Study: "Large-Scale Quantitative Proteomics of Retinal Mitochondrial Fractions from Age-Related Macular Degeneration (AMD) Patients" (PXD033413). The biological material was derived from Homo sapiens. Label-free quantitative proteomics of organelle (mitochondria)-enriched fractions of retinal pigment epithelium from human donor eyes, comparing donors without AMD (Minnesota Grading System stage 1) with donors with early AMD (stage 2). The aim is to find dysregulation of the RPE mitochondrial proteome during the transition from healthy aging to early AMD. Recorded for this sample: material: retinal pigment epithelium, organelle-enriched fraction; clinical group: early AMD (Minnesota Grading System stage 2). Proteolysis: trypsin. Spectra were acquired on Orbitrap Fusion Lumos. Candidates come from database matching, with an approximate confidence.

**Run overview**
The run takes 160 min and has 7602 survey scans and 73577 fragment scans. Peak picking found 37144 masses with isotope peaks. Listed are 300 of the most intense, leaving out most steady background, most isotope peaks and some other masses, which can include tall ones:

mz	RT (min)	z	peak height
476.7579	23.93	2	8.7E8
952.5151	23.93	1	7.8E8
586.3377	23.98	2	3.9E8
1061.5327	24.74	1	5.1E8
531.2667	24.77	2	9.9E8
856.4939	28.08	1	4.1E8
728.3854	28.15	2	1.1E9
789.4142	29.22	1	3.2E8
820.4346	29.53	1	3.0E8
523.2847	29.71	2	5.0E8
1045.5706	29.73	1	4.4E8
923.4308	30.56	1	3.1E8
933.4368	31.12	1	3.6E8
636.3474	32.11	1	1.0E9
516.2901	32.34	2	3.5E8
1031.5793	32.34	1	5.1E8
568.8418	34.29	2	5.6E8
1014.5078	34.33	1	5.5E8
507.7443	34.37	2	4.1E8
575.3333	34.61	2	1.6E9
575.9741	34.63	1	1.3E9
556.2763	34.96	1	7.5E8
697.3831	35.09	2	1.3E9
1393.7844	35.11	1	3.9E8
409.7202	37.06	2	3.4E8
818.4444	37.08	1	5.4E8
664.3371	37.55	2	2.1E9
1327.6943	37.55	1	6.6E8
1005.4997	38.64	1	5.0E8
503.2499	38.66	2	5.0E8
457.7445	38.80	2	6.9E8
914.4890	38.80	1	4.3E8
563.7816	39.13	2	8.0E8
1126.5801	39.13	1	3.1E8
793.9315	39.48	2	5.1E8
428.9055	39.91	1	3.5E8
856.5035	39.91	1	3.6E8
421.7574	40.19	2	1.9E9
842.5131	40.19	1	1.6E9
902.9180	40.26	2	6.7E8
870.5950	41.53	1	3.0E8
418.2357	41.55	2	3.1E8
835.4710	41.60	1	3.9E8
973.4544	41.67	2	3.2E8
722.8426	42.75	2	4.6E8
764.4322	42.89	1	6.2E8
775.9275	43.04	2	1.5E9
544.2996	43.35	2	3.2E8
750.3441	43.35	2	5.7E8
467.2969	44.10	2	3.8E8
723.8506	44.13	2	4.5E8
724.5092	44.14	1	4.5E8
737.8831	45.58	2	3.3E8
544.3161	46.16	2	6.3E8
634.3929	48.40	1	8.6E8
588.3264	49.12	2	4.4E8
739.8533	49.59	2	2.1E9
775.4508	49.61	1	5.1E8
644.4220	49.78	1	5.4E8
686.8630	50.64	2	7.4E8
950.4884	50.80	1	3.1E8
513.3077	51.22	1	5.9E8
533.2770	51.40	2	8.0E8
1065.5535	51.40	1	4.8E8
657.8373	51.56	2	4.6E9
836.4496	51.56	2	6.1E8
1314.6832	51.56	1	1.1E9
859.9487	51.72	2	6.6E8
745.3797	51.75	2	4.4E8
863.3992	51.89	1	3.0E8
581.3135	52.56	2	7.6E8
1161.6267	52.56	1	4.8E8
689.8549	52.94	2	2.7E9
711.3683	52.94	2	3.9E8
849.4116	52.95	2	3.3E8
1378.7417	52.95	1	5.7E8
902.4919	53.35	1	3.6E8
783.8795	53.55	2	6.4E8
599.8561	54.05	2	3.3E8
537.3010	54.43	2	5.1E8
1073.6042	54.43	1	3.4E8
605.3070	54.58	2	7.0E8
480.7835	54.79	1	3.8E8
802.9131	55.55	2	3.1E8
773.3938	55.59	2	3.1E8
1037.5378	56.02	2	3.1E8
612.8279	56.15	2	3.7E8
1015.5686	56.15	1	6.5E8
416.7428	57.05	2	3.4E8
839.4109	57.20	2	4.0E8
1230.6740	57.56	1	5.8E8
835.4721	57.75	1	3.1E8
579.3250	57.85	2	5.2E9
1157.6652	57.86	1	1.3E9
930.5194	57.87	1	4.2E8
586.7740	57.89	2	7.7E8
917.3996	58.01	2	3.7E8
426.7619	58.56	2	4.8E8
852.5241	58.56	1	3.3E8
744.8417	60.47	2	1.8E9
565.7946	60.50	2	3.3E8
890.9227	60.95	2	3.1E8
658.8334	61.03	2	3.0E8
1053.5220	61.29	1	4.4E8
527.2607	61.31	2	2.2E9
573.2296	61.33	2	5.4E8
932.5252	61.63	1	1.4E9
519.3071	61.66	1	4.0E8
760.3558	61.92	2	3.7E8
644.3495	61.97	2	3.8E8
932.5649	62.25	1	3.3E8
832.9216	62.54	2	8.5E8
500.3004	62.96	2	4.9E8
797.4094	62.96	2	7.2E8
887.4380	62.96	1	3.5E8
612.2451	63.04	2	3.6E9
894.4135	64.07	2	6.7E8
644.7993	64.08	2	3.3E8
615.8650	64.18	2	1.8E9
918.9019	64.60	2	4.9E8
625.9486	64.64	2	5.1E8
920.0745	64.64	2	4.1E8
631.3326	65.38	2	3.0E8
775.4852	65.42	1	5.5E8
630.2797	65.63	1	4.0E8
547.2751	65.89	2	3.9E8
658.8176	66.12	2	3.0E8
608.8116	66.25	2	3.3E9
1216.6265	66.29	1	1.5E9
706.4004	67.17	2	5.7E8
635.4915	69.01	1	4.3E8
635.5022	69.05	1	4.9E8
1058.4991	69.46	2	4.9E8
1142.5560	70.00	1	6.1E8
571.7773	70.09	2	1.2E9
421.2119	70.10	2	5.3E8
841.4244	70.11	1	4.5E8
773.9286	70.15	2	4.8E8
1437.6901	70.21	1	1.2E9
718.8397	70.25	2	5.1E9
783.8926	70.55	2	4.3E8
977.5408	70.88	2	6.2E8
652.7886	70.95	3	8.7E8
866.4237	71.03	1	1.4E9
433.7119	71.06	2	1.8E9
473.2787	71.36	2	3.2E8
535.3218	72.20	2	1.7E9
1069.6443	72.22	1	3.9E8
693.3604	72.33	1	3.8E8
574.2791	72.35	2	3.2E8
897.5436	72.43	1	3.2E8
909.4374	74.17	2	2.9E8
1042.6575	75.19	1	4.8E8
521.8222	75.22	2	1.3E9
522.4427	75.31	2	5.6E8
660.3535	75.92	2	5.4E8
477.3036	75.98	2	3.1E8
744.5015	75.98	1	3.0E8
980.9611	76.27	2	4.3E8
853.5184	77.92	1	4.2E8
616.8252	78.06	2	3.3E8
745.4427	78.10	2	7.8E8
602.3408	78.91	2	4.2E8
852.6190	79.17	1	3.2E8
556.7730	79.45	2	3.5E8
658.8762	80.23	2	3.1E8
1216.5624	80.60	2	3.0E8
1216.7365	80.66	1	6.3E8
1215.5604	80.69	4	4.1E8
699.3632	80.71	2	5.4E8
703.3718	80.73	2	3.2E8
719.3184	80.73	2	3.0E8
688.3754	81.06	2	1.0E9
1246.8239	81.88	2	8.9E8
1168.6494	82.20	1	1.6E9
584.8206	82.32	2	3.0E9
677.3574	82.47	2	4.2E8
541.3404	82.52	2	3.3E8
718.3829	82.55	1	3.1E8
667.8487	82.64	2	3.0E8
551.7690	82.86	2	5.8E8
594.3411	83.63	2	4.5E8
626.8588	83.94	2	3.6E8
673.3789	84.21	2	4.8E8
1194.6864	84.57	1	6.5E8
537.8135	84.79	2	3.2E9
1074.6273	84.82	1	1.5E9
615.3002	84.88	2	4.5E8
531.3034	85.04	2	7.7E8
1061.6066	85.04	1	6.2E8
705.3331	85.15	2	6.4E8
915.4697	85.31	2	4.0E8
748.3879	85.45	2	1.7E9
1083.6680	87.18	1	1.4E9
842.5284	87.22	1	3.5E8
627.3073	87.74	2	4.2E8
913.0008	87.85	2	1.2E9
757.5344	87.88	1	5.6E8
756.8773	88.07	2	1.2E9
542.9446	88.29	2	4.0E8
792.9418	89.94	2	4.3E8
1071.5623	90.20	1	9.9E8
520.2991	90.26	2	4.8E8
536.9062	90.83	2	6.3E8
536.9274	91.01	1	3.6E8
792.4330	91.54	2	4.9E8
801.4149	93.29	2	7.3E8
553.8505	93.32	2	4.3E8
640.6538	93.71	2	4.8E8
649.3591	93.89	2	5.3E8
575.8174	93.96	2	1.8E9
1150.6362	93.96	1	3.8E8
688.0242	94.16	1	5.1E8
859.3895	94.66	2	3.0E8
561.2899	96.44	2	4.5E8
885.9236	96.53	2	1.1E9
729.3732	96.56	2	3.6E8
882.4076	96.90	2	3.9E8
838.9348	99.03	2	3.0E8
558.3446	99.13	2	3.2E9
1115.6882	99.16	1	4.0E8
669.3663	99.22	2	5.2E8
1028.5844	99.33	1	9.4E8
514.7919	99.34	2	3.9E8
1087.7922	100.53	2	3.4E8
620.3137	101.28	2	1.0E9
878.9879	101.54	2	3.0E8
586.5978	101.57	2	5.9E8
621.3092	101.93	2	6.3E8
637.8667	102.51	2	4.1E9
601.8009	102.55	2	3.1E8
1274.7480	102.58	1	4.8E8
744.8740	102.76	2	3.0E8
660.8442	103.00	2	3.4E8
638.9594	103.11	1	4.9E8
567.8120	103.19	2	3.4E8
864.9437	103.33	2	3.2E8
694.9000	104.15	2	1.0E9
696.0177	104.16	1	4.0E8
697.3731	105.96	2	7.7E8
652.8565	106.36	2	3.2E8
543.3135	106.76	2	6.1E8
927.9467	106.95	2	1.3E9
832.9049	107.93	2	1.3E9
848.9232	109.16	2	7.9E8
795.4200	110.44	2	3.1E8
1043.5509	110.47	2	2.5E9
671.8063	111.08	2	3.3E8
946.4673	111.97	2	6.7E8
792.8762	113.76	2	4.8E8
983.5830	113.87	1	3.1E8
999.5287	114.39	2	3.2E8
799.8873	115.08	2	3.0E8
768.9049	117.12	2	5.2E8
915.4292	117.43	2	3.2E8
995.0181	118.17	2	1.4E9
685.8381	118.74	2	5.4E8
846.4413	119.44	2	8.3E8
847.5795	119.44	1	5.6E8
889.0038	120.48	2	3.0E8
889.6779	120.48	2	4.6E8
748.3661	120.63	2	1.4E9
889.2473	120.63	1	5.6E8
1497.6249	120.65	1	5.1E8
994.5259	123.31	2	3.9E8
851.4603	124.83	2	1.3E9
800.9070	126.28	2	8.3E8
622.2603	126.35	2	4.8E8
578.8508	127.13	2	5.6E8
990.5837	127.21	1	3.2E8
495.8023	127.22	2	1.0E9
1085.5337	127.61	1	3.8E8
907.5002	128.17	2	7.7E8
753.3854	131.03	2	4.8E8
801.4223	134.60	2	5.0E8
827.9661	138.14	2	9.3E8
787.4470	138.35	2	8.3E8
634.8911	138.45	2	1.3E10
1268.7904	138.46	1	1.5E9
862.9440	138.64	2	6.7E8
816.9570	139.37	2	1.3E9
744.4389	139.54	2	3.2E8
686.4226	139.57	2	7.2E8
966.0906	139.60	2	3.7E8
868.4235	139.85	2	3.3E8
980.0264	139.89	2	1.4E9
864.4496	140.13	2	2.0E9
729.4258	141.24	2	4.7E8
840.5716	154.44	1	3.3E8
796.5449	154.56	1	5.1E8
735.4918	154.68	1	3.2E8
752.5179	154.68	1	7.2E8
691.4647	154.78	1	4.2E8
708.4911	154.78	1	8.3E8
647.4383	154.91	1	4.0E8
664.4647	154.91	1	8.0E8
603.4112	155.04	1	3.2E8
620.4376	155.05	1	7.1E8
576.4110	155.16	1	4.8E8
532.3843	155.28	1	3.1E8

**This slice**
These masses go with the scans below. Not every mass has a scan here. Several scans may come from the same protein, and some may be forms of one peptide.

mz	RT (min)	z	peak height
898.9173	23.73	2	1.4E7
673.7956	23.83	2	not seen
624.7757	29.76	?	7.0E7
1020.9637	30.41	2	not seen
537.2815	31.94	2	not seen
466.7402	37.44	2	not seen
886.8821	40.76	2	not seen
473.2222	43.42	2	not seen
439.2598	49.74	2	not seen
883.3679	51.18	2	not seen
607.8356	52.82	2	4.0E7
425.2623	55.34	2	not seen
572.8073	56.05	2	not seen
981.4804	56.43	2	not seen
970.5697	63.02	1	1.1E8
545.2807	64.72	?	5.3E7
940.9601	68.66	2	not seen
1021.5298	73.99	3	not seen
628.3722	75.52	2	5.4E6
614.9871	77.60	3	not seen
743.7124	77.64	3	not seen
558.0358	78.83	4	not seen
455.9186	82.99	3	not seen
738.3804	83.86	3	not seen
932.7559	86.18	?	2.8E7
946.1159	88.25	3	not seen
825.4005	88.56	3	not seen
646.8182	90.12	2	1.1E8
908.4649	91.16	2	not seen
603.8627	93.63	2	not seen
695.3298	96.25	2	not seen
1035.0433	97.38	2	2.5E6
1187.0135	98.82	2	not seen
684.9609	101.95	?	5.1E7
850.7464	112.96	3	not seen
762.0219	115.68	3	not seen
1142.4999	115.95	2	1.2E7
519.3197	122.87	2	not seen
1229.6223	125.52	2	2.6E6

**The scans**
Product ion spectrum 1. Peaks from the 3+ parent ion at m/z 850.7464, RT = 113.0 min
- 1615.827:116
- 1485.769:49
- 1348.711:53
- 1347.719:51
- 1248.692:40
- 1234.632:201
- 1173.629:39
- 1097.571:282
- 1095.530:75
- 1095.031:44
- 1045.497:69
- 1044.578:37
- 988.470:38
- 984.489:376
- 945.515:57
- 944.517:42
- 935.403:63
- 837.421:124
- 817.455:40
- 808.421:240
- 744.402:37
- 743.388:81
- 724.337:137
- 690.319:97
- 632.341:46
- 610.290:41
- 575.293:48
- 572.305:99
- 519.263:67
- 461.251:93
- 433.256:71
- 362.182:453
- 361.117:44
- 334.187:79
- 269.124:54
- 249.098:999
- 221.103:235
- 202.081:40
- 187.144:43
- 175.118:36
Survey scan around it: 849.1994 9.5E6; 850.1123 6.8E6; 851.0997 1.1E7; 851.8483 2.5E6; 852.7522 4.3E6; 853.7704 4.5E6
Peak labels: 175.118 = y1, 610.290 = y5, 724.337 = y6, 837.421 = y7, 984.489 = y8, 1097.571 = y9, 1234.632 = y10, 1347.719 = y11, 1615.827 = y14, 808.421 = y14(2+), 988.470 = y17(2+), 1045.497 = y18(2+), 1095.031 = y19(2+), 249.098 = b2, 362.182 = b3, 461.251 = b4, 575.293 = b5, 690.319 = b6, 935.403 = b8, 221.103 = a2, 334.187 = a3, 433.256 = a4, 202.081 = internal NS, 269.124 = internal NPG, 361.117 = internal NDM, 1095.530 = y19(2+) 13C, 1348.711 = y11 13C
Candidate: [-17.0265]-QHIVNDMNPGNLHLFINAYNSR (0.99)
From: Protein NDRG1 (NDRG1, Q92597)

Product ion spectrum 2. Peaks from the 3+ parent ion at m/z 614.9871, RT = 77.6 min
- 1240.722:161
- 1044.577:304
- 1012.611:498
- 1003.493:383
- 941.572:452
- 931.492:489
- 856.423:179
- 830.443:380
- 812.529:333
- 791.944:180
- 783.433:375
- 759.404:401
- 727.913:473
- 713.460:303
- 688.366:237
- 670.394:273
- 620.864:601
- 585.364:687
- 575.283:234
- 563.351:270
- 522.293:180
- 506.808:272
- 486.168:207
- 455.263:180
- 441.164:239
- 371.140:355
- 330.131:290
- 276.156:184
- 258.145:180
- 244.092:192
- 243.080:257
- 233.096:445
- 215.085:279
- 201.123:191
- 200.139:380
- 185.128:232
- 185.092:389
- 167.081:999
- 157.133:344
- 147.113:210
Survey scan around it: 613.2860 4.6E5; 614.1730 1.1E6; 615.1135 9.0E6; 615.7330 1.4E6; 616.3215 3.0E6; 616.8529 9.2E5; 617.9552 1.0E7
Peak labels: 147.113 = y1, 276.156 = y2, 585.364 = y5, 713.460 = y6, 812.529 = y7, 941.572 = y8, 1012.611 = y9, 506.808 = y9(2+), 563.351 = y10(2+), 1240.722 = y11, 620.864 = y11(2+), 670.394 = y12(2+), 727.913 = y13(2+), 791.944 = y14(2+), 258.145 = y2-H2O, 783.433 = y14-NH3(2+), 243.080 = b2-H2O, 371.140 = b3-H2O, 486.168 = b4-H2O, 233.096 = a2, 157.133 = internal LA-CO, 185.128 = internal LA, 244.092 = internal QD, 330.131 = internal DVD
Candidate: EMQDVDLAEVKPLVEK (0.99)
From: Protein NDRG1 (NDRG1, Q92597)

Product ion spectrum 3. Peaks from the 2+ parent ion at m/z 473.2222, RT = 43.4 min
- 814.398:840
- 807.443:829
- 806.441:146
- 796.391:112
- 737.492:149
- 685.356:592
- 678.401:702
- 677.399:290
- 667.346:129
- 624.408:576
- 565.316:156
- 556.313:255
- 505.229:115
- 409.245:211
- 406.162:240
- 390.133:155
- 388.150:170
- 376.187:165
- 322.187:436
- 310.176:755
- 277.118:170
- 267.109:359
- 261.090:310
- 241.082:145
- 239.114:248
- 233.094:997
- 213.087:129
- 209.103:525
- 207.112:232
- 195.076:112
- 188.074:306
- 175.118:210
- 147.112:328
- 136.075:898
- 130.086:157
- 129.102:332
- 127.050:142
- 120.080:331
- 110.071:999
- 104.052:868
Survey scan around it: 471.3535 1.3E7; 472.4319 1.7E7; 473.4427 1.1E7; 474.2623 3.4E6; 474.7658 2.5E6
Peak labels: 147.112 = y1, 310.176 = y2, 409.245 = y3, 556.313 = y4, 685.356 = y5, 814.398 = y6, 261.090 = b2, 390.133 = b3, 129.102 = y1-H2O, 130.086 = y1-NH3, 667.346 = y5-H2O, 796.391 = y6-H2O, 233.094 = a2, 277.118 = internal EF, 376.187 = internal EFV, 388.150 = internal EEF-H2O, 406.162 = internal EEF, 505.229 = internal EEFV, 104.052 = imm M, 120.080 = imm F, 136.075 = imm Y
Candidate: MEEFVYK (0.99)
From: Adiponectin receptor protein 1 (ADIPOR1, Q96A54)

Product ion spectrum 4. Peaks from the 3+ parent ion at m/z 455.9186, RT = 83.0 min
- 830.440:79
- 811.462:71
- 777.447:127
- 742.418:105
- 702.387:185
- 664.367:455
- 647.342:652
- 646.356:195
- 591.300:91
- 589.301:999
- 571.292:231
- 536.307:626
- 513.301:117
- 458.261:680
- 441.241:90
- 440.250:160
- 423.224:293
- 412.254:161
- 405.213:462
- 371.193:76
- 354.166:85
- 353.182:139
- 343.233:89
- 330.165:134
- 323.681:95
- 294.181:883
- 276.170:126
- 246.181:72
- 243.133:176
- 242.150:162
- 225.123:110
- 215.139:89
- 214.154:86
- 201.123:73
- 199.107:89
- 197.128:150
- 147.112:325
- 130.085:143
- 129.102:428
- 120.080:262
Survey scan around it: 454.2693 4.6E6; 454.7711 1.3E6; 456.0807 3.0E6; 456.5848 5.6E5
Peak labels: 147.112 = y1, 294.181 = y2, 423.224 = y3, 536.307 = y4, 664.367 = y5, 777.447 = y6, 343.233 = b3, 458.261 = b4, 589.301 = b5, 702.387 = b6, 830.440 = b7, 129.102 = y1-H2O, 130.085 = y1-NH3, 276.170 = y2-H2O, 405.213 = y3-H2O, 646.356 = y5-H2O, 647.342 = y5-NH3, 323.681 = y5-H2O(2+), 440.250 = b4-H2O, 571.292 = b5-H2O, 197.128 = internal TI-H2O, 214.154 = internal LQ-CO, 215.139 = internal TI, 225.123 = internal IE-H2O, 242.150 = internal LQ, 243.133 = internal IE, 330.165 = internal TID, 353.182 = internal QIE-H2O, 371.193 = internal QIE, 120.080 = imm F
Candidate: KTIDMLQIEFK (0.99)
From: Peripherin-2 (PRPH2, P23942)

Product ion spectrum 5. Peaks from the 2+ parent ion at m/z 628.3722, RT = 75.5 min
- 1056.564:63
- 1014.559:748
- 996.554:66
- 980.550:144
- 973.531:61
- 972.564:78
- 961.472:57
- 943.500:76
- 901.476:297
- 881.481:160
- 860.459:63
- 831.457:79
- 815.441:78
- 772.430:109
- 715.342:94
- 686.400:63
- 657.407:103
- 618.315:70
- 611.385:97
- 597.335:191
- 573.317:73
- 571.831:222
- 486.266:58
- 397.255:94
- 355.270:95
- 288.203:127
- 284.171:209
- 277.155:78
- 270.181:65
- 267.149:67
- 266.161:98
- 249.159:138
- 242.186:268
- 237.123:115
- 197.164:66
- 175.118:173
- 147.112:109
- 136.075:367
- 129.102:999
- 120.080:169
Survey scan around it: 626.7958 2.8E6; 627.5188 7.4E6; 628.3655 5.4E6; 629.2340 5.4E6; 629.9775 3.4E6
Peak labels: 147.112 = y1, 284.171 = y2, 397.255 = y3, 657.407 = y5, 772.430 = y6, 901.476 = y7, 1014.559 = y8, 571.831 = y9(2+), 242.186 = b2, 355.270 = b3, 129.102 = y1-H2O, 266.161 = y2-H2O, 996.554 = y8-H2O, 120.080 = imm F
Candidate: LKIEDFILHK (0.99)
From: Protein kinase C theta type (PRKCQ, Q04759)

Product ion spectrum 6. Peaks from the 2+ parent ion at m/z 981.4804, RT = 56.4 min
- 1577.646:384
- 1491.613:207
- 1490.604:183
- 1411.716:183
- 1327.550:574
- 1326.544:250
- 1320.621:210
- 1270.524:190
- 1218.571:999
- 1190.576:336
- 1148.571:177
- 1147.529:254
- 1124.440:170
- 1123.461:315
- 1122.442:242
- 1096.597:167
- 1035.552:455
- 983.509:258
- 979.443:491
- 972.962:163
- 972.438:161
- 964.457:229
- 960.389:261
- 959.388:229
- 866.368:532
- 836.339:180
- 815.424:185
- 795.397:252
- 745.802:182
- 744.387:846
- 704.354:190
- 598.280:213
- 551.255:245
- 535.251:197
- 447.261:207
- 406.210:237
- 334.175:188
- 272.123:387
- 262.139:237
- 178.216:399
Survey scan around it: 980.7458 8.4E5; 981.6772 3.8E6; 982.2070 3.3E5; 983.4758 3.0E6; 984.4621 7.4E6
Peak labels: 262.139 = y2, 744.387 = y7, 815.424 = y8, 983.509 = y10, 1096.597 = y11, 551.255 = b5, 866.368 = b8, 979.443 = b9, 1147.529 = b11, 1218.571 = b12, 1190.576 = a12, 972.962 = precursor-NH3(2+), 598.280 = internal PGQSID
Candidate: [-17.0265]-QRPADAEDLPAAPGQSIDK (0.90)
From: eEF1A lysine and N-terminal methyltransferase (METTL13, Q8N6R0)

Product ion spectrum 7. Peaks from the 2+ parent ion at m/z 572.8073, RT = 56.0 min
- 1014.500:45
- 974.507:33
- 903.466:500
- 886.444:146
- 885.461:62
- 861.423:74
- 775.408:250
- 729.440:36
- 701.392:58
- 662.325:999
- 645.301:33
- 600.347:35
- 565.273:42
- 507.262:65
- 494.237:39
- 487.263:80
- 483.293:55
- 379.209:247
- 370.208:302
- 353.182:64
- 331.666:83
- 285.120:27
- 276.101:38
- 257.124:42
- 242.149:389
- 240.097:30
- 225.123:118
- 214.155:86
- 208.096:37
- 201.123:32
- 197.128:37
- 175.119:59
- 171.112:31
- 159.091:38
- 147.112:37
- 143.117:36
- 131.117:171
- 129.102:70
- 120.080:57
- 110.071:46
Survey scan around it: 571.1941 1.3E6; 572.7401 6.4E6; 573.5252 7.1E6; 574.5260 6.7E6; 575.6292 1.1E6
Peak labels: 175.119 = y1, 379.209 = y3, 494.237 = y4, 565.273 = y5, 662.325 = y6, 331.666 = y6(2+), 775.408 = y7, 903.466 = y8, 242.149 = b2, 370.208 = b3, 483.293 = b4, 645.301 = y6-NH3, 885.461 = y8-H2O, 886.444 = y8-NH3, 1014.500 = y9-NH3, 507.262 = y9-H2O(2+), 225.123 = b2-NH3, 353.182 = b3-NH3, 214.155 = a2, 257.124 = internal QQ, 120.080 = imm F
Candidate: LQQLPADFGR (0.99)
From: Leucine-rich repeat-containing protein 59 (LRRC59, Q96AG4)

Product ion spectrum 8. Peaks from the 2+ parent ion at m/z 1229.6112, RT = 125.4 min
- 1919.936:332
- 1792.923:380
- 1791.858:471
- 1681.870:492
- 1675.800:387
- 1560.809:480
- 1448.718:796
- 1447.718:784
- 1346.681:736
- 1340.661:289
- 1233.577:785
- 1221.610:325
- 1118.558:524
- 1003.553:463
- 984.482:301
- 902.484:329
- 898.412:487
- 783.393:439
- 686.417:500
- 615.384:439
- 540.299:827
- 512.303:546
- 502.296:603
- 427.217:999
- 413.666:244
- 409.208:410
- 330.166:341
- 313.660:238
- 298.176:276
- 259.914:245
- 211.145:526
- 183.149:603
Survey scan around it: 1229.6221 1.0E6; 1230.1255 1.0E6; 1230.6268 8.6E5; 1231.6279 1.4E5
Peak labels: 502.296 = y4, 615.384 = y5, 686.417 = y6, 902.484 = y8, 1003.553 = y9, 1118.558 = y10, 1233.577 = y11, 1346.681 = y12, 1447.718 = y13, 1560.809 = y14, 211.145 = b2, 298.176 = b3, 427.217 = b4, 540.299 = b5, 783.393 = b7, 898.412 = b8, 1340.661 = b12, 409.208 = b4-H2O, 183.149 = a2, 512.303 = a5, 330.166 = internal LSE, 1448.718 = y13 13C
Candidate: PLSELQDDLTLDDTSEALNQLK (0.99)
From: Rho GTPase-activating protein 1 (ARHGAP1, Q07960)

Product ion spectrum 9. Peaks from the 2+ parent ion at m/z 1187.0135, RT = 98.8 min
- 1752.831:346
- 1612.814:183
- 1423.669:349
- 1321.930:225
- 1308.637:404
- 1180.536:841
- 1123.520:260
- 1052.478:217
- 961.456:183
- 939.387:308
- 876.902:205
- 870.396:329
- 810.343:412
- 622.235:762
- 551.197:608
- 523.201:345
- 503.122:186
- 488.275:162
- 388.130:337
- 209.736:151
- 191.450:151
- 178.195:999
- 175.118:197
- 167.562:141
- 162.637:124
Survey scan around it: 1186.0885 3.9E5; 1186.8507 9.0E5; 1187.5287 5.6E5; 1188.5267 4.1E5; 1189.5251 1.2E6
Peak labels: 175.118 = y1, 810.343 = y7, 939.387 = y8, 1052.478 = y9, 1123.520 = y10, 1180.536 = y11, 1308.637 = y12, 1423.669 = y13, 388.130 = b3, 551.197 = b4, 622.235 = b5, 523.201 = a4
Candidate: C[+39.9949]PFYAAEQDKGALEGSSC[+57.0215]PFR (0.70)
From: Heme oxygenase 2 (HMOX2, P30519), if the peptide is right

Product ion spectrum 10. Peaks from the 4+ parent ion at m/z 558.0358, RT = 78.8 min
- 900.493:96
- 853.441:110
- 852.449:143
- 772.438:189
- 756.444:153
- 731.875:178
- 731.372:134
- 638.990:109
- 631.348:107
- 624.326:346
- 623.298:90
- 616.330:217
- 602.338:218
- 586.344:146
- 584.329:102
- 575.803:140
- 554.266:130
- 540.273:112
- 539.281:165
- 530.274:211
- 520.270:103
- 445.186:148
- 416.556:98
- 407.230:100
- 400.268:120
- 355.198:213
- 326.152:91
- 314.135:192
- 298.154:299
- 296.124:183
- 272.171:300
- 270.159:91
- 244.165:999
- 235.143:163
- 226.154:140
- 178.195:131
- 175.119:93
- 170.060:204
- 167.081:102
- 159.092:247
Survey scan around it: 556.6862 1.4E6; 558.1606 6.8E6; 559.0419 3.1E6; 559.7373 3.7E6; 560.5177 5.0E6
Peak labels: 175.119 = y1, 272.171 = y2, 400.268 = y3, 602.338 = y4, 772.438 = y6, 900.493 = y7, 355.198 = y8(3+), 575.803 = y9(2+), 624.326 = y10(2+), 416.556 = y10(3+), 638.990 = y16(3+), 540.273 = b9(2+), 584.329 = y4-H2O, 298.154 = b2-NH3, 623.298 = b5-NH3, 326.152 = internal PPM, 554.266 = internal PPMID, 159.092 = imm W
Candidate: WKPPMIDNPSYQGIW[+15.9949]KPR (0.50) or WKPPM[+15.9949]IDNPSYQGIWKPR (0.45)
From: Calnexin (CANX, P27824)

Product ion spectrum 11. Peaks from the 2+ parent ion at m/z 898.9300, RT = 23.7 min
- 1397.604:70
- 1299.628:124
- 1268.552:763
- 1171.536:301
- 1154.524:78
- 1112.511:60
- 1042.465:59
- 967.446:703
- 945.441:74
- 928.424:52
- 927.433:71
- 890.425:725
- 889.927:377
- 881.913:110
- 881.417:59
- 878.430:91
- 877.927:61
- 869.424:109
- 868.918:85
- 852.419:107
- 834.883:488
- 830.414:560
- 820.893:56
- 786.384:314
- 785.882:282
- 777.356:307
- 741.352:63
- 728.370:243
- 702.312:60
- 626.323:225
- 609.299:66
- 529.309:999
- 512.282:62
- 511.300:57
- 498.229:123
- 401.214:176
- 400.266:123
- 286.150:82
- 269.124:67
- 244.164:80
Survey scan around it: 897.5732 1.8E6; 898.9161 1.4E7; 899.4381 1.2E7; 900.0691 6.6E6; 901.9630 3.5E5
Peak labels: 244.164 = y2, 400.266 = y3, 529.309 = y4, 830.414 = y6, 945.441 = y7, 1171.536 = y9, 1299.628 = y10, 728.370 = y11(2+), 785.882 = y12(2+), 498.229 = b4, 626.323 = b5, 852.419 = b7, 967.446 = b8, 1268.552 = b10, 1397.604 = b11, 777.356 = b12(2+), 511.300 = y4-H2O, 512.282 = y4-NH3, 927.433 = y7-H2O, 609.299 = b5-NH3, 889.927 = precursor-H2O(2+), 890.425 = precursor-NH3(2+), 286.150 = internal ER, 786.384 = y12(2+) 13C
Candidate: PEDRKPEDWDERPK (0.99)
From: Calnexin (CANX, P27824)

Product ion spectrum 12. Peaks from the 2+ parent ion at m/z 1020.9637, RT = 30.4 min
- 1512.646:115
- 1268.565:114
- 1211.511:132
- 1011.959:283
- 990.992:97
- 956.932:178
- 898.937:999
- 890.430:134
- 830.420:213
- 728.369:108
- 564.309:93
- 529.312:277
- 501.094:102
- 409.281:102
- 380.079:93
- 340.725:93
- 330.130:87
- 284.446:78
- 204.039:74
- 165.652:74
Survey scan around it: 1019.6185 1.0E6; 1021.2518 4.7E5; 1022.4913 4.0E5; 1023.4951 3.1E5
Against scan 11, this peptide measures about 244.07 Da heavier. Recurring here: that scan's y4, y6 and y11(2+). Shifted by that mass: that scan's b8 to 1211.511 (b10 here), b10 to 1512.646 (b12 here).
Peak labels: 529.312 = y4, 830.420 = y6, 728.369 = y11(2+), 898.937 = y14(2+), 1211.511 = b10, 1512.646 = b12, 890.430 = y14-NH3(2+), 1011.959 = precursor-H2O(2+)
Candidate: EDPEDRKPEDWDERPK (0.90)
From: Calnexin (CANX, P27824)

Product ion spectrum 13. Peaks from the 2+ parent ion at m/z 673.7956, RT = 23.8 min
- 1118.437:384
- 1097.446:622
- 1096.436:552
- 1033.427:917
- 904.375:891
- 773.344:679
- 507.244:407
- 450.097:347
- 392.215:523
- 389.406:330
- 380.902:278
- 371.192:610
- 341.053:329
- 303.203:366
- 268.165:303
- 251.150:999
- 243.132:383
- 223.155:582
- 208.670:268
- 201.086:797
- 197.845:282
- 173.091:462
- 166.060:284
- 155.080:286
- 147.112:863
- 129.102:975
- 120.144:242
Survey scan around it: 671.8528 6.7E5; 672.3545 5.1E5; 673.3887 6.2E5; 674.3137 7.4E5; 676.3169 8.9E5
Peak labels: 147.112 = y1, 392.215 = y4, 507.244 = y5, 773.344 = y7, 904.375 = y8, 1033.427 = y9, 201.086 = b2, 129.102 = y1-H2O, 173.091 = a2
Candidate: EAIEMHEN[+0.9840]GSTK (0.98)
From: Protein HEG homolog 1 (HEG1, Q9ULI3)

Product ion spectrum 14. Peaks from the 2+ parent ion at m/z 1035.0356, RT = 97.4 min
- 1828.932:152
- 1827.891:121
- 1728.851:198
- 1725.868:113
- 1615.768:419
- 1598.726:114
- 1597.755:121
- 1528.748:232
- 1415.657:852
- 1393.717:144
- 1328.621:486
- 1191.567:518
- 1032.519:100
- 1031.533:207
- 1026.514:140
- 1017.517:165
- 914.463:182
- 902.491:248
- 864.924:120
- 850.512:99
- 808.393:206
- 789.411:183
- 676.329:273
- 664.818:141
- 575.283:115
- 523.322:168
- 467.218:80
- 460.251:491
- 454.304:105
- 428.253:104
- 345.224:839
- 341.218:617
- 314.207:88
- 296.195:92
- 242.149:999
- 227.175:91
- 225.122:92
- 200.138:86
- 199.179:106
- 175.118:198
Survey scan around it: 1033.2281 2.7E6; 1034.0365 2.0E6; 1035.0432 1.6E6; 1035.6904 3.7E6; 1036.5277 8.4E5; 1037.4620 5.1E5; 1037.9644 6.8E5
Peak labels: 175.118 = y1, 345.224 = y3, 460.251 = y4, 575.283 = y5, 676.329 = y6, 789.411 = y7, 902.491 = y8, 1031.533 = y9, 1191.567 = y10, 1328.621 = y11, 664.818 = y11(2+), 1415.657 = y12, 1528.748 = y13, 1615.768 = y14, 808.393 = y14(2+), 1728.851 = y15, 864.924 = y15(2+), 914.463 = y16(2+), 242.149 = b2, 341.218 = b3, 454.304 = b4, 1597.755 = y14-H2O, 1598.726 = y14-NH3, 225.122 = b2-NH3, 523.322 = b5-H2O, 1026.514 = precursor-NH3(2+), 199.179 = internal LI-CO, 227.175 = internal LI, 296.195 = internal LSL-H2O, 314.207 = internal LSL, 428.253 = internal QVLS
Candidate: LQVLSLSHC[+57.0215]ELITDDGIR (0.99)
From: F-box/LRR-repeat protein 20 (FBXL20, Q96IG2)

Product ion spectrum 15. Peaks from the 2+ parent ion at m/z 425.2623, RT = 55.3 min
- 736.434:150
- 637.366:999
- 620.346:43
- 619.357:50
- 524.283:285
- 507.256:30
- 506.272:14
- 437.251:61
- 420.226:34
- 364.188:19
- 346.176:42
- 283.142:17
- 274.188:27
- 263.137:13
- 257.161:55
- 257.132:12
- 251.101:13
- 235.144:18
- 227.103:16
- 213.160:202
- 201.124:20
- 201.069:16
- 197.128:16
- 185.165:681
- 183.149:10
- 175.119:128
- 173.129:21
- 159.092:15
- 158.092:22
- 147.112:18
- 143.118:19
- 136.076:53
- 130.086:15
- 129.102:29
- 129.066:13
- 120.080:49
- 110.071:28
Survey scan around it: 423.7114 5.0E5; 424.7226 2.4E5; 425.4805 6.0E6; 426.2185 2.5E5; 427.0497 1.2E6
Peak labels: 175.119 = y1, 274.188 = y2, 437.251 = y3, 524.283 = y4, 637.366 = y5, 736.434 = y6, 213.160 = b2, 158.092 = y1-NH3, 257.161 = y2-NH3, 420.226 = y3-NH3, 506.272 = y4-H2O, 507.256 = y4-NH3, 619.357 = y5-H2O, 620.346 = y5-NH3, 185.165 = a2, 173.129 = internal LS-CO, 201.124 = internal LS, 235.144 = internal YV-CO, 251.101 = internal SY, 263.137 = internal YV, 346.176 = internal LSY-H2O, 364.188 = internal LSY, 136.076 = imm Y
Candidate: LVLSYVR (0.98)
From: Cation-independent mannose-6-phosphate receptor (IGF2R, P11717) (or a close relative)

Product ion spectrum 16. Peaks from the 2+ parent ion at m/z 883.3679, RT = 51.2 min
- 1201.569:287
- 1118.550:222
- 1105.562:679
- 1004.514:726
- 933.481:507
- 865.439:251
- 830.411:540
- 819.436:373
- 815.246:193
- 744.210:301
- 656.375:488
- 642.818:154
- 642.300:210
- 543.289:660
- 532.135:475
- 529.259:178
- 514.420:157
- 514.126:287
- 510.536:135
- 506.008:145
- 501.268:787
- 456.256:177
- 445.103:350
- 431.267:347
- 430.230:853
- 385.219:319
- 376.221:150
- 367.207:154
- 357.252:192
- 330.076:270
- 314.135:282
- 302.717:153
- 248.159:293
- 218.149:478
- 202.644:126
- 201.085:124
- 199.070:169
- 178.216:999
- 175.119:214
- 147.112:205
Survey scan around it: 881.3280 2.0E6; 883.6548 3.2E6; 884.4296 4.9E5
Peak labels: 147.112 = y1, 248.159 = y2, 385.219 = y3, 456.256 = y4, 543.289 = y5, 656.375 = y6, 819.436 = y7, 933.481 = y8, 1004.514 = y9, 1105.562 = y10, 330.076 = b3, 445.103 = b4, 532.135 = b5, 367.207 = y3-H2O, 514.126 = b5-H2O, 744.210 = b7-H2O, 815.246 = b8-H2O
Candidate: C[+39.9949]ADDSETANYISAHTK (0.70)
From: E3 ubiquitin-protein ligase ARIH2 (ARIH2, O95376), if the peptide is right

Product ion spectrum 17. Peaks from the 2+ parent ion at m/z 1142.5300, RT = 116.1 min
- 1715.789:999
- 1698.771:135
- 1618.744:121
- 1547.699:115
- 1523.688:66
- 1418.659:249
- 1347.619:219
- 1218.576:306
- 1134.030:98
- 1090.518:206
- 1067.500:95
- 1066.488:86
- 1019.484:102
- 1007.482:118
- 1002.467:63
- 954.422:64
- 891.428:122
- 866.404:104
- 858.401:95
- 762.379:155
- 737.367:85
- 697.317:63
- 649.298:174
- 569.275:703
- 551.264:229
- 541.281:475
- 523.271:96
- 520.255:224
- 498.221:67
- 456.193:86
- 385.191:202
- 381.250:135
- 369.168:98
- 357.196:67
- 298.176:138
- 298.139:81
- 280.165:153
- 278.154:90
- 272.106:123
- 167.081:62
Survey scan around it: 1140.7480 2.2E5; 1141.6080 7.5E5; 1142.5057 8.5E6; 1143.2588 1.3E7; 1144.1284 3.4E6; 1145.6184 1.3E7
Peak labels: 278.154 = y2, 520.255 = y4, 649.298 = y5, 762.379 = y6, 891.428 = y7, 1019.484 = y8, 1090.518 = y9, 1218.576 = y11, 1347.619 = y12, 1418.659 = y13, 1547.699 = y14, 1618.744 = y15, 1715.789 = y16, 858.401 = y16(2+), 272.106 = b2, 456.193 = b4, 569.275 = b5, 737.367 = b7, 866.404 = b8, 1066.488 = b10, 697.317 = b14(2+), 1002.467 = y8-NH3, 1698.771 = y16-NH3, 551.264 = b5-H2O, 541.281 = a5, 1134.030 = precursor-NH3(2+), 280.165 = internal PSL-H2O, 298.139 = internal PAE, 298.176 = internal PSL, 498.221 = internal PAEAE, 1067.500 = b10 13C
Candidate: C[+39.9949]KPSLPAEAEGAAQELENQMK (0.75)
From: Transmembrane protein 120A (TMEM120A, Q9BXJ8), if the peptide is right

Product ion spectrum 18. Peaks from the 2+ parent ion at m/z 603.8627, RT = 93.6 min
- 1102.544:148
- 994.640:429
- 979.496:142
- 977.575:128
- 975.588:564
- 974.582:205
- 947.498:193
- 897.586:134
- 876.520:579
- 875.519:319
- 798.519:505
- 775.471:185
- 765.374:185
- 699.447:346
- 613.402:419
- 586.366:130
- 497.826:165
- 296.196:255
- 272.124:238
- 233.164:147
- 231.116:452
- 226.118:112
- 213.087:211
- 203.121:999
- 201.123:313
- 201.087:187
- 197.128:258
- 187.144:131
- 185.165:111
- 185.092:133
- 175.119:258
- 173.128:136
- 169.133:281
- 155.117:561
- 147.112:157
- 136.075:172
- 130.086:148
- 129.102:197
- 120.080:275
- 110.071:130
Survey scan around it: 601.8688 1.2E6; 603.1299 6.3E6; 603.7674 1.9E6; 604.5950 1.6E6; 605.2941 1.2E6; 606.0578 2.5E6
Peak labels: 175.119 = y1, 586.366 = y5, 699.447 = y6, 798.519 = y7, 897.586 = y8, 994.640 = y9, 497.826 = y9(2+), 213.087 = b2, 185.092 = a2, 296.196 = internal PVV
Candidate: PDPVVLQGIIR (0.99)
From: Centrosomal protein CCDC61 (CCDC61, Q9Y6R9)

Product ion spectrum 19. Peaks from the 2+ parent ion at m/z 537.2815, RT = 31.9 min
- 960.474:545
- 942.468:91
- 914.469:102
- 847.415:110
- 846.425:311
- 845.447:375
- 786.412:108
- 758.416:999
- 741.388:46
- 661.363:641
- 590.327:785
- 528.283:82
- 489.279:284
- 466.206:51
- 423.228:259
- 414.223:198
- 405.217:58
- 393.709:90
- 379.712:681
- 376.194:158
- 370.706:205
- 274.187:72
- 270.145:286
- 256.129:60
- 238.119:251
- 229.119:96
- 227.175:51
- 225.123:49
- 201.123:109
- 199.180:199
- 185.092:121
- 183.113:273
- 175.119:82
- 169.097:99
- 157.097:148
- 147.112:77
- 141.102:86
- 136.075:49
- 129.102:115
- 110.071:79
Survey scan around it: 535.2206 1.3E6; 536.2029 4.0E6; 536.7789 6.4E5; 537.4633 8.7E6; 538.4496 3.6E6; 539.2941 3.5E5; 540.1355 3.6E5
Peak labels: 147.112 = y1, 661.363 = y6, 758.416 = y7, 379.712 = y7(2+), 845.447 = y8, 423.228 = y8(2+), 960.474 = y9, 229.119 = b2, 129.102 = y1-H2O, 741.388 = y7-NH3, 370.706 = y7-H2O(2+), 414.223 = y8-H2O(2+), 942.468 = y9-H2O, 201.123 = a2, 528.283 = precursor-H2O(2+), 157.097 = internal SP-CO, 185.092 = internal SP
Candidate: LDSPSRSPSK (0.90)
From: Phospholipid transfer protein C2CD2L (C2CD2L, O14523)

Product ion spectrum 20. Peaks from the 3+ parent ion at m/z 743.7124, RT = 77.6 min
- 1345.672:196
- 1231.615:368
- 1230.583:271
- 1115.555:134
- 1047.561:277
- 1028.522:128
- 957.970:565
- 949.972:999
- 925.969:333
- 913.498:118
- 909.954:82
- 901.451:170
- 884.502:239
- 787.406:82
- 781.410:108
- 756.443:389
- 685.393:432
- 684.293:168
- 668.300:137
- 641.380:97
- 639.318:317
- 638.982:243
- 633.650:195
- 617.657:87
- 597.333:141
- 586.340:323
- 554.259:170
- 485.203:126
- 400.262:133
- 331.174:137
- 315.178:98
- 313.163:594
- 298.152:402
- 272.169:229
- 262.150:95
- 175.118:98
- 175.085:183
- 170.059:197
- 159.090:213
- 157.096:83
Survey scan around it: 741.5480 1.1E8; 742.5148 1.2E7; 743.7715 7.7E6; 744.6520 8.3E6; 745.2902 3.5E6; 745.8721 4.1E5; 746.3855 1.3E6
Peak labels: 175.118 = y1, 272.169 = y2, 400.262 = y3, 586.340 = y4, 756.443 = y6, 884.502 = y7, 1047.561 = y8, 787.406 = y13(2+), 957.970 = y16(2+), 638.982 = y16(3+), 315.178 = b2, 925.969 = y16-CH4SO(2+), 298.152 = b2-NH3, 684.293 = internal PPM[+15.9949]IDN, 159.090 = imm W, 639.318 = y16(3+) 13C
Candidate: WKPPM[+15.9949]IDNPSYQGIWKPR (0.98)
From: Calnexin (CANX, P27824)

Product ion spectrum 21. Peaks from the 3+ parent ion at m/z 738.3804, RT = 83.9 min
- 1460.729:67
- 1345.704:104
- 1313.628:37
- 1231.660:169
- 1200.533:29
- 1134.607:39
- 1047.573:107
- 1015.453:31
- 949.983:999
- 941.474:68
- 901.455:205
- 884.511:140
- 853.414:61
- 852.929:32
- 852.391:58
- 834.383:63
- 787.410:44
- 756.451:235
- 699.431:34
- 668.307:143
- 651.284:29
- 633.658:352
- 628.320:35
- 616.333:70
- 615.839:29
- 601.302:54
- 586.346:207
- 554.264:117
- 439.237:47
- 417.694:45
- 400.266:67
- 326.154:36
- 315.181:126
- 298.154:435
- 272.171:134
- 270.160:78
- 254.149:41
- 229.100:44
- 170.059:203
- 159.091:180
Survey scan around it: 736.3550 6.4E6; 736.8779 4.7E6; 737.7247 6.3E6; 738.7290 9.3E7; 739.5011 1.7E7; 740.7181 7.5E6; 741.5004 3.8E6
Against scan 20, the neutral mass is about 16.00 Da lighter. Shared peaks include that scan's b2, y2, y3, y4, y6, y7, y8 and y13(2+). Shifted by that mass, divided by the ion's charge: that scan's y16(2+) to 949.983, y16(3+) to 633.658.
Peak labels: 272.171 = y2, 400.266 = y3, 586.346 = y4, 699.431 = y5, 756.451 = y6, 884.511 = y7, 1047.573 = y8, 1134.607 = y9, 1231.660 = y10, 616.333 = y10(2+), 1345.704 = y11, 1460.729 = y12, 787.410 = y13(2+), 852.929 = y14(2+), 901.455 = y15(2+), 949.983 = y16(2+), 633.658 = y16(3+), 315.181 = b2, 941.474 = y16-NH3(2+), 298.154 = b2-NH3, 229.100 = internal PM, 326.154 = internal PPM, 439.237 = internal PPMI, 554.264 = internal PPMID, 668.307 = internal PPMIDN, 159.091 = imm W
Candidate: WKPPMIDNPSYQGIWKPR (0.99)
From: Calnexin (CANX, P27824)

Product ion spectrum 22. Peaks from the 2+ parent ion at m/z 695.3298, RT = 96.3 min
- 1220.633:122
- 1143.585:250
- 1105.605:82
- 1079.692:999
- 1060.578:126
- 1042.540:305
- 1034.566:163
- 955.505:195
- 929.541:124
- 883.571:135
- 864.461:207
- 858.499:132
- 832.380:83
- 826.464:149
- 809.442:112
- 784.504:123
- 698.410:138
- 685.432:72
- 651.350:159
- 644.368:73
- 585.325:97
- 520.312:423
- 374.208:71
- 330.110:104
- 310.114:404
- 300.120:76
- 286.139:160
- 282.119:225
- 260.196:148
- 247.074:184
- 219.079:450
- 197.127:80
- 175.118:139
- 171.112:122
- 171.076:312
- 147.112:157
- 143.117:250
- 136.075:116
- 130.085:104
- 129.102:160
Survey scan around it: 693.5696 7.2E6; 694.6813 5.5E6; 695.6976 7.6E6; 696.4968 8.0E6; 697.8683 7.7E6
Peak labels: 147.112 = y1, 260.196 = y2, 585.325 = y5, 698.410 = y6, 826.464 = y7, 955.505 = y8, 1042.540 = y9, 1143.585 = y10, 247.074 = b2, 129.102 = y1-H2O, 130.085 = y1-NH3, 809.442 = y7-NH3, 330.110 = b3-H2O, 219.079 = a2
Candidate: DMTSEQLD[-18.0106]DILK (0.45) or DMTSEQLDD[-18.0106]ILK (0.45)
From: Sodium/potassium-transporting ATPase subunit alpha-1 (ATP1A1, P05023)

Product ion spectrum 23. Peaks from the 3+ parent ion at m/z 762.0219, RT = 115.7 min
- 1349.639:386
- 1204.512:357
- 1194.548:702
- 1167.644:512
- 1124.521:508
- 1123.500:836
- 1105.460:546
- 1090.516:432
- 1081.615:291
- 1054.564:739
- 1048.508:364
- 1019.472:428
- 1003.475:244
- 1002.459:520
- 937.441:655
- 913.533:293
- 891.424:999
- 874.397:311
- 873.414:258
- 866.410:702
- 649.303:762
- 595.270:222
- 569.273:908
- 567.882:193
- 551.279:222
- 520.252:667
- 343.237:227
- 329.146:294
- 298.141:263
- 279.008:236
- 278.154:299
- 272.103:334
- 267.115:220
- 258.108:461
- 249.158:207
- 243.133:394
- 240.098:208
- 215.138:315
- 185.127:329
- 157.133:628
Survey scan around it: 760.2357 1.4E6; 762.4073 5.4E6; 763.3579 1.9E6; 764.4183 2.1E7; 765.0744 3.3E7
Peak labels: 278.154 = y2, 520.252 = y4, 649.303 = y5, 891.424 = y7, 1019.472 = y8, 1090.516 = y9, 272.103 = b2, 569.273 = b5, 866.410 = b8, 937.441 = b9, 1123.500 = b11, 1194.548 = b12, 873.414 = y7-H2O, 874.397 = y7-NH3, 1002.459 = y8-NH3, 215.138 = internal EL-CO, 240.098 = internal QE-H2O, 243.133 = internal EL, 258.108 = internal QE, 298.141 = internal PAE, 329.146 = internal AQE
Candidate: C[+39.9949]KPSLPAEAEGAAQELENQMK (0.75)
From: Transmembrane protein 120A (TMEM120A, Q9BXJ8), if the peptide is right

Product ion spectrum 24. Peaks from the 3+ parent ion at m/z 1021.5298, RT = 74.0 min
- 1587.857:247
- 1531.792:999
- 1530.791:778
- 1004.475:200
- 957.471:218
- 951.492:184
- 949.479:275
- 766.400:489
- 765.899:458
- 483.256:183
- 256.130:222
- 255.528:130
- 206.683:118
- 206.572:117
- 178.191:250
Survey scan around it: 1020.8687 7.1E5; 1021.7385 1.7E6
Peak labels: none made
Candidate: unknown

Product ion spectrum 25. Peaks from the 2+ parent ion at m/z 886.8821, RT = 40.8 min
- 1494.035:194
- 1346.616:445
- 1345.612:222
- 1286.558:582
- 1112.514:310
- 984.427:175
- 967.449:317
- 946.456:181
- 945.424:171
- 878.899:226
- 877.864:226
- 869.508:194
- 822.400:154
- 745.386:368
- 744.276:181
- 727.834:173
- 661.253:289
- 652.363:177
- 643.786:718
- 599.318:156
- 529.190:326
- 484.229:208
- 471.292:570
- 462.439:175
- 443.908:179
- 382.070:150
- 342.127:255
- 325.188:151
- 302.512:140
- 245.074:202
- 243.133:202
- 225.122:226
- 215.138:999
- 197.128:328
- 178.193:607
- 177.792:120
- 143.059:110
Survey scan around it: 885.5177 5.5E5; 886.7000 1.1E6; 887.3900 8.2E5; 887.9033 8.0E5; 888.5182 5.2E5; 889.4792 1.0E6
Peak labels: 661.253 = y5, 1286.558 = y10, 643.786 = y10(2+), 243.133 = b2, 984.427 = b8, 1112.514 = b9, 225.122 = b2-H2O, 215.138 = a2, 877.864 = precursor-H2O(2+), 342.127 = internal EDP
Candidate: EIEDPEDRKPEDWD (0.60)
From: Calnexin (CANX, P27824), if the peptide is right

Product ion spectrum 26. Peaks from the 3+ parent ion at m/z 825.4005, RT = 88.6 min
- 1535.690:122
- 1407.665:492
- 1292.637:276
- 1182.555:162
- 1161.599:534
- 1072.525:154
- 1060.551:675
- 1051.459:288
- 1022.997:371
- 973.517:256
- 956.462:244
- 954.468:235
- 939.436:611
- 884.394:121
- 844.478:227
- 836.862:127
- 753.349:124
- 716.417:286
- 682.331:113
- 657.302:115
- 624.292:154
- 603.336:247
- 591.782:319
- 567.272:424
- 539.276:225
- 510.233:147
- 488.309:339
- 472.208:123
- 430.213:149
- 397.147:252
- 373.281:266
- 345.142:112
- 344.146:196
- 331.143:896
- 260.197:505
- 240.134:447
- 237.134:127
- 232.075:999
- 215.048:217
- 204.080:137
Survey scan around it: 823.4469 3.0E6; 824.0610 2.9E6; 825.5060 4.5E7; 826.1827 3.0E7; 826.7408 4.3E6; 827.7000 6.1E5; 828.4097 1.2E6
Peak labels: 260.197 = y2, 373.281 = y3, 488.309 = y4, 603.336 = y5, 716.417 = y6, 844.478 = y7, 973.517 = y8, 1060.551 = y9, 1161.599 = y10, 1292.637 = y11, 1407.665 = y12, 954.468 = y17(2+), 1022.997 = y18(2+), 1072.525 = y19(2+), 232.075 = b2, 331.143 = b3, 430.213 = b4, 567.272 = b5, 624.292 = b6, 939.436 = b9, 1182.555 = b11, 591.782 = b11(2+), 657.302 = b12(2+), 1051.459 = b19(2+), 204.080 = a2, 539.276 = a5, 237.134 = internal VH, 344.146 = internal LDD, 345.142 = internal SEQ, 397.147 = internal HGSD
Candidate: AC[+57.0215]VVHGSDLKDMTSEQLDDILK (0.99)
From: Sodium/potassium-transporting ATPase subunit alpha-1 (ATP1A1, P05023)

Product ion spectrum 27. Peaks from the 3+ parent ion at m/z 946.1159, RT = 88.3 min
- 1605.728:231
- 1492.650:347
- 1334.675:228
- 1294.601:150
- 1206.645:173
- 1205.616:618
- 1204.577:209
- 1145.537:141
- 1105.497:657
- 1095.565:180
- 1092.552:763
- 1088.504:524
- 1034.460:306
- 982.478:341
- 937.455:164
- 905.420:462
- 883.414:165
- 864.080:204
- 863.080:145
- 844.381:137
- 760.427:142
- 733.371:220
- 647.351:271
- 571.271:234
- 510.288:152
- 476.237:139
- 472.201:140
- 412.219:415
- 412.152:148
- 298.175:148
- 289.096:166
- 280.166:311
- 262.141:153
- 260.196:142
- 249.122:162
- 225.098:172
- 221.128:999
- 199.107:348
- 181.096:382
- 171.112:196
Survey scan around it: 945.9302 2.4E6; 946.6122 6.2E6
Peak labels: none made
Candidate: not identified
Seems to contain ions of: TFPTVNPSTGEVIC[+57.0215]QVAEGDKEDVDK, 3+, precursor 945.78. Ions: 249.122 = b2, 262.141 = y2, 476.237 = y4, 733.371 = y6, 905.420 = y8, 1034.460 = y9, 1105.497 = y10, 1204.577 = y11, 1492.650 = y13

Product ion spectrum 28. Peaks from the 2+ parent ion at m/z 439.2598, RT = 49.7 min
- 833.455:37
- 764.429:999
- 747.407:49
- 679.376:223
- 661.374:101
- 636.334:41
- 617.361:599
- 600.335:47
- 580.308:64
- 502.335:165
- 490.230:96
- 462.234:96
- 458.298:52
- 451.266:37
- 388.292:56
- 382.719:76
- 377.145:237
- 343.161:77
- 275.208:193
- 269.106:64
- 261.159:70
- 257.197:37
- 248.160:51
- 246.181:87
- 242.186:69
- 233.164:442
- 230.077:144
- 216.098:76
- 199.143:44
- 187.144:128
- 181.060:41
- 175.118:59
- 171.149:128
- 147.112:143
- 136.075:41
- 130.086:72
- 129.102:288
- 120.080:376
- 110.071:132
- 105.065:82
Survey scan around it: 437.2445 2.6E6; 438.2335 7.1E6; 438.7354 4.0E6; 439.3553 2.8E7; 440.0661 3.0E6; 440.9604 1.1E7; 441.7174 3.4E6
Peak labels: 147.112 = y1, 275.208 = y2, 388.292 = y3, 502.335 = y4, 617.361 = y5, 764.429 = y6, 382.719 = y6(2+), 261.159 = b2, 490.230 = b4, 129.102 = y1-H2O, 130.086 = y1-NH3, 257.197 = y2-H2O, 600.335 = y5-NH3, 747.407 = y6-NH3, 233.164 = a2, 462.234 = a4, 230.077 = internal DN, 242.186 = internal LK, 343.161 = internal DNL, 377.145 = internal FDN, 120.080 = imm F
Candidate: IFDNLKK (0.99)
From: Sodium/potassium-transporting ATPase subunit alpha-1 (ATP1A1, P05023) (or a close relative)

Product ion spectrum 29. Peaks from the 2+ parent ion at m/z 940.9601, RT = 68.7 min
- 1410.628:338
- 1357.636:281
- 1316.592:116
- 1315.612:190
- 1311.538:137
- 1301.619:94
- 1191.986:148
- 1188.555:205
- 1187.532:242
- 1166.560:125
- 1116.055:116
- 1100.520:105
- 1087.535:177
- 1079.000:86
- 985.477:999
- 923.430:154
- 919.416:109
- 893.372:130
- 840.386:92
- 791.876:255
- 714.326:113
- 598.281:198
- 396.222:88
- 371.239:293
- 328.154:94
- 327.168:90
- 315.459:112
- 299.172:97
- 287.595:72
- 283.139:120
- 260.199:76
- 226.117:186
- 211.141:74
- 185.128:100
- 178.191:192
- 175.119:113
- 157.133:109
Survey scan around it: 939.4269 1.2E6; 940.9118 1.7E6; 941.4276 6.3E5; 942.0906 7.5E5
Peak labels: 175.119 = y1, 371.239 = y3, 985.477 = y9, 1187.532 = y11, 1357.636 = y13, 791.876 = y15(2+), 185.128 = b2, 299.172 = b3, 396.222 = b4, 840.386 = y16-NH3(2+), 157.133 = a2, 226.117 = internal PQ, 283.139 = internal PQG, 598.281 = internal PQGLSD
Candidate: AINPQGLSDPSPMSDPVR (0.99)
From: Roundabout homolog 2 (ROBO2, Q9HCK4)

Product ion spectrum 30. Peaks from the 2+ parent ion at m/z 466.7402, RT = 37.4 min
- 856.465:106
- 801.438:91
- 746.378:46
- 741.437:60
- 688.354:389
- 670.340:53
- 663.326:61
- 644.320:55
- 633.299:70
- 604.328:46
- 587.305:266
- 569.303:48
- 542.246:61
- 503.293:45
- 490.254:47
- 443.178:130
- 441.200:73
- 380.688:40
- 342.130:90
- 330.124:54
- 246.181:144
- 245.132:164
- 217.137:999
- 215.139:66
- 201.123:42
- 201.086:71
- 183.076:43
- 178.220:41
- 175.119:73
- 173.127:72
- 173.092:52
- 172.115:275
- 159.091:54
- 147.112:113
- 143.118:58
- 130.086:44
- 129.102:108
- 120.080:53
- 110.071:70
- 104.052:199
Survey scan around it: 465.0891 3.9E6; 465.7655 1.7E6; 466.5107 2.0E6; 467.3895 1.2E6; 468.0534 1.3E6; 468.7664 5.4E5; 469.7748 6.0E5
Peak labels: 147.112 = y1, 246.181 = y2, 490.254 = y4, 587.305 = y5, 688.354 = y6, 801.438 = y7, 245.132 = b2, 129.102 = y1-H2O, 130.086 = y1-NH3, 569.303 = y5-H2O, 670.340 = y6-H2O, 217.137 = a2, 215.139 = internal IT, 342.130 = internal PED, 441.200 = internal PEDV, 443.178 = internal TPED, 104.052 = imm M
Candidate: MITPEDVK (0.99)
From: Recoverin (RCVRN, P35243)

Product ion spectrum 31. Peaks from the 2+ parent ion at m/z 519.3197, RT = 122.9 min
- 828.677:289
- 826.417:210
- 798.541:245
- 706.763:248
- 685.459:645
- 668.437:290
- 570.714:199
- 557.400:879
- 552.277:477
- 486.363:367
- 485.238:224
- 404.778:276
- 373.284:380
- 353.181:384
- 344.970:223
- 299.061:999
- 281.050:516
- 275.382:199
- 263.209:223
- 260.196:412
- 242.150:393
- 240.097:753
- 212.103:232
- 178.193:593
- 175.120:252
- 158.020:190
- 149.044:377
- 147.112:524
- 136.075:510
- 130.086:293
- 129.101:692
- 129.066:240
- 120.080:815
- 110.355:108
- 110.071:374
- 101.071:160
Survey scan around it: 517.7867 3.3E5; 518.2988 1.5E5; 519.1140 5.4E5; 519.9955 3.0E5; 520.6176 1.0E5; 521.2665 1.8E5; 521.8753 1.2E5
Peak labels: 147.112 = y1, 260.196 = y2, 373.284 = y3, 486.363 = y4, 557.400 = y5, 685.459 = y6, 798.541 = y7, 240.097 = b2, 353.181 = b3, 552.277 = b5, 129.101 = y1-H2O, 130.086 = y1-NH3, 668.437 = y6-NH3, 212.103 = a2, 242.150 = internal QL, 101.071 = imm Q
Candidate: [-17.0265]-QQLQALLLK (0.99)
From: Phospholipid-transporting ATPase ABCA7 (ABCA7, Q8IZY2)

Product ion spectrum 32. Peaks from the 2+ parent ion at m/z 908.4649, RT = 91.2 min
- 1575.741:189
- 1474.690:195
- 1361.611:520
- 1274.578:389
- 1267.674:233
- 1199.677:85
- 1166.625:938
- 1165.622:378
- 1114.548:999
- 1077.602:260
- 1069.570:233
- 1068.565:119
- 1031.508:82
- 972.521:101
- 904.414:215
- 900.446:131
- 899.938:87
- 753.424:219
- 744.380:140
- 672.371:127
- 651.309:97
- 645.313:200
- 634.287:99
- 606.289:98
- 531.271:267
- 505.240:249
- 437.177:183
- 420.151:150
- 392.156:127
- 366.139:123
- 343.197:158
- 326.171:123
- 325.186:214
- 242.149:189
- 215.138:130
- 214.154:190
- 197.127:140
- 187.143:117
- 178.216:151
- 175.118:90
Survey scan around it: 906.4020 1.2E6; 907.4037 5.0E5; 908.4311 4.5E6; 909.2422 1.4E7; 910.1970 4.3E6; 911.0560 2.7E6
Peak labels: 672.371 = y5, 1068.565 = y9, 1165.622 = y10, 366.139 = b4, 437.177 = b5, 651.309 = b7, 420.151 = b5-NH3, 634.287 = b7-NH3
Candidate: D[-18.0106]GPNALTPPPTTPEWIK (0.35)
From: Sodium/potassium-transporting ATPase subunit alpha-1 (ATP1A1, P05023), if the peptide is right

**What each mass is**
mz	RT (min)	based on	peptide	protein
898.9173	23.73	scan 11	PEDRKPEDWDERPK	CANX
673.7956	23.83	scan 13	EAIEMHEN[+0.9840]GSTK	HEG1
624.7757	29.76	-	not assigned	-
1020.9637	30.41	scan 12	EDPEDRKPEDWDERPK	CANX
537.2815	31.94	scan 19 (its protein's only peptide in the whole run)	LDSPSRSPSK	C2CD2L (rests on one peptide)
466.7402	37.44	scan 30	MITPEDVK	RCVRN
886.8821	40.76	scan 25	EIEDPEDRKPEDWD (uncertain)	CANX, if the peptide is right
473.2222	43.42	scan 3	MEEFVYK	ADIPOR1
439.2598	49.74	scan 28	IFDNLKK	ATP1A1 (or a close relative)
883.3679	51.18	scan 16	C[+39.9949]ADDSETANYISAHTK (uncertain)	ARIH2, if the peptide is right
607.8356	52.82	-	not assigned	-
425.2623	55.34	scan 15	LVLSYVR	IGF2R (or a close relative)
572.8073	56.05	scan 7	LQQLPADFGR	LRRC59
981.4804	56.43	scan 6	[-17.0265]-QRPADAEDLPAAPGQSIDK	METTL13
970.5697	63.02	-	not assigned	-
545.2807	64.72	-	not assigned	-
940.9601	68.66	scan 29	AINPQGLSDPSPMSDPVR	ROBO2
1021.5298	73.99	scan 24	not assigned	-
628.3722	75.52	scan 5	LKIEDFILHK	PRKCQ
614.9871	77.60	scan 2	EMQDVDLAEVKPLVEK	NDRG1
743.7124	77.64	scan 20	WKPPM[+15.9949]IDNPSYQGIWKPR	CANX
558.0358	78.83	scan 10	WKPPMIDNPSYQGIW[+15.9949]KPR (site uncertain)	CANX
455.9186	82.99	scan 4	KTIDMLQIEFK	PRPH2
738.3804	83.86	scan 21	WKPPMIDNPSYQGIWKPR	CANX
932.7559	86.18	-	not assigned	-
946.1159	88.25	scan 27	not assigned	-
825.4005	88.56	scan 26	AC[+57.0215]VVHGSDLKDMTSEQLDDILK	ATP1A1
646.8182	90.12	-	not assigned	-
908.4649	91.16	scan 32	D[-18.0106]GPNALTPPPTTPEWIK (only a guess)	ATP1A1, if the peptide is right
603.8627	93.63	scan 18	PDPVVLQGIIR	CCDC61
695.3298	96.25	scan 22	DMTSEQLD[-18.0106]DILK (site uncertain)	ATP1A1
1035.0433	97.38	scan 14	LQVLSLSHC[+57.0215]ELITDDGIR	FBXL20
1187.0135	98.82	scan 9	C[+39.9949]PFYAAEQDKGALEGSSC[+57.0215]PFR (uncertain)	HMOX2, if the peptide is right
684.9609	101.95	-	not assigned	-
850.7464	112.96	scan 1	[-17.0265]-QHIVNDMNPGNLHLFINAYNSR	NDRG1
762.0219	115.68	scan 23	C[+39.9949]KPSLPAEAEGAAQELENQMK (uncertain)	TMEM120A, if the peptide is right
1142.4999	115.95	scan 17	C[+39.9949]KPSLPAEAEGAAQELENQMK (uncertain)	TMEM120A, if the peptide is right
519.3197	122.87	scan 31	[-17.0265]-QQLQALLLK	ABCA7
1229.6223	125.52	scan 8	PLSELQDDLTLDDTSEALNQLK	ARHGAP1

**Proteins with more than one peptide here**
- Scans 1 and 2: 2 peptides of Protein NDRG1 (NDRG1, Q92597). These scans cover residues 4-19 and 213-234 of its 394 residues.
- Scans 10, 11, 12, 20 and 21: 3 peptides of Calnexin (CANX, P27824). These scans cover residues 277-292 and 383-400 of its 592 residues. Scan 25 may belong here too.
- Scans 22, 26 and 28: 3 peptides of Sodium/potassium-transporting ATPase subunit alpha-1 (ATP1A1, P05023). These scans cover residues 662-683 and 768-774 of its 1023 residues. 1 of the peptides could also come from a close relative. Scan 32 may belong here too.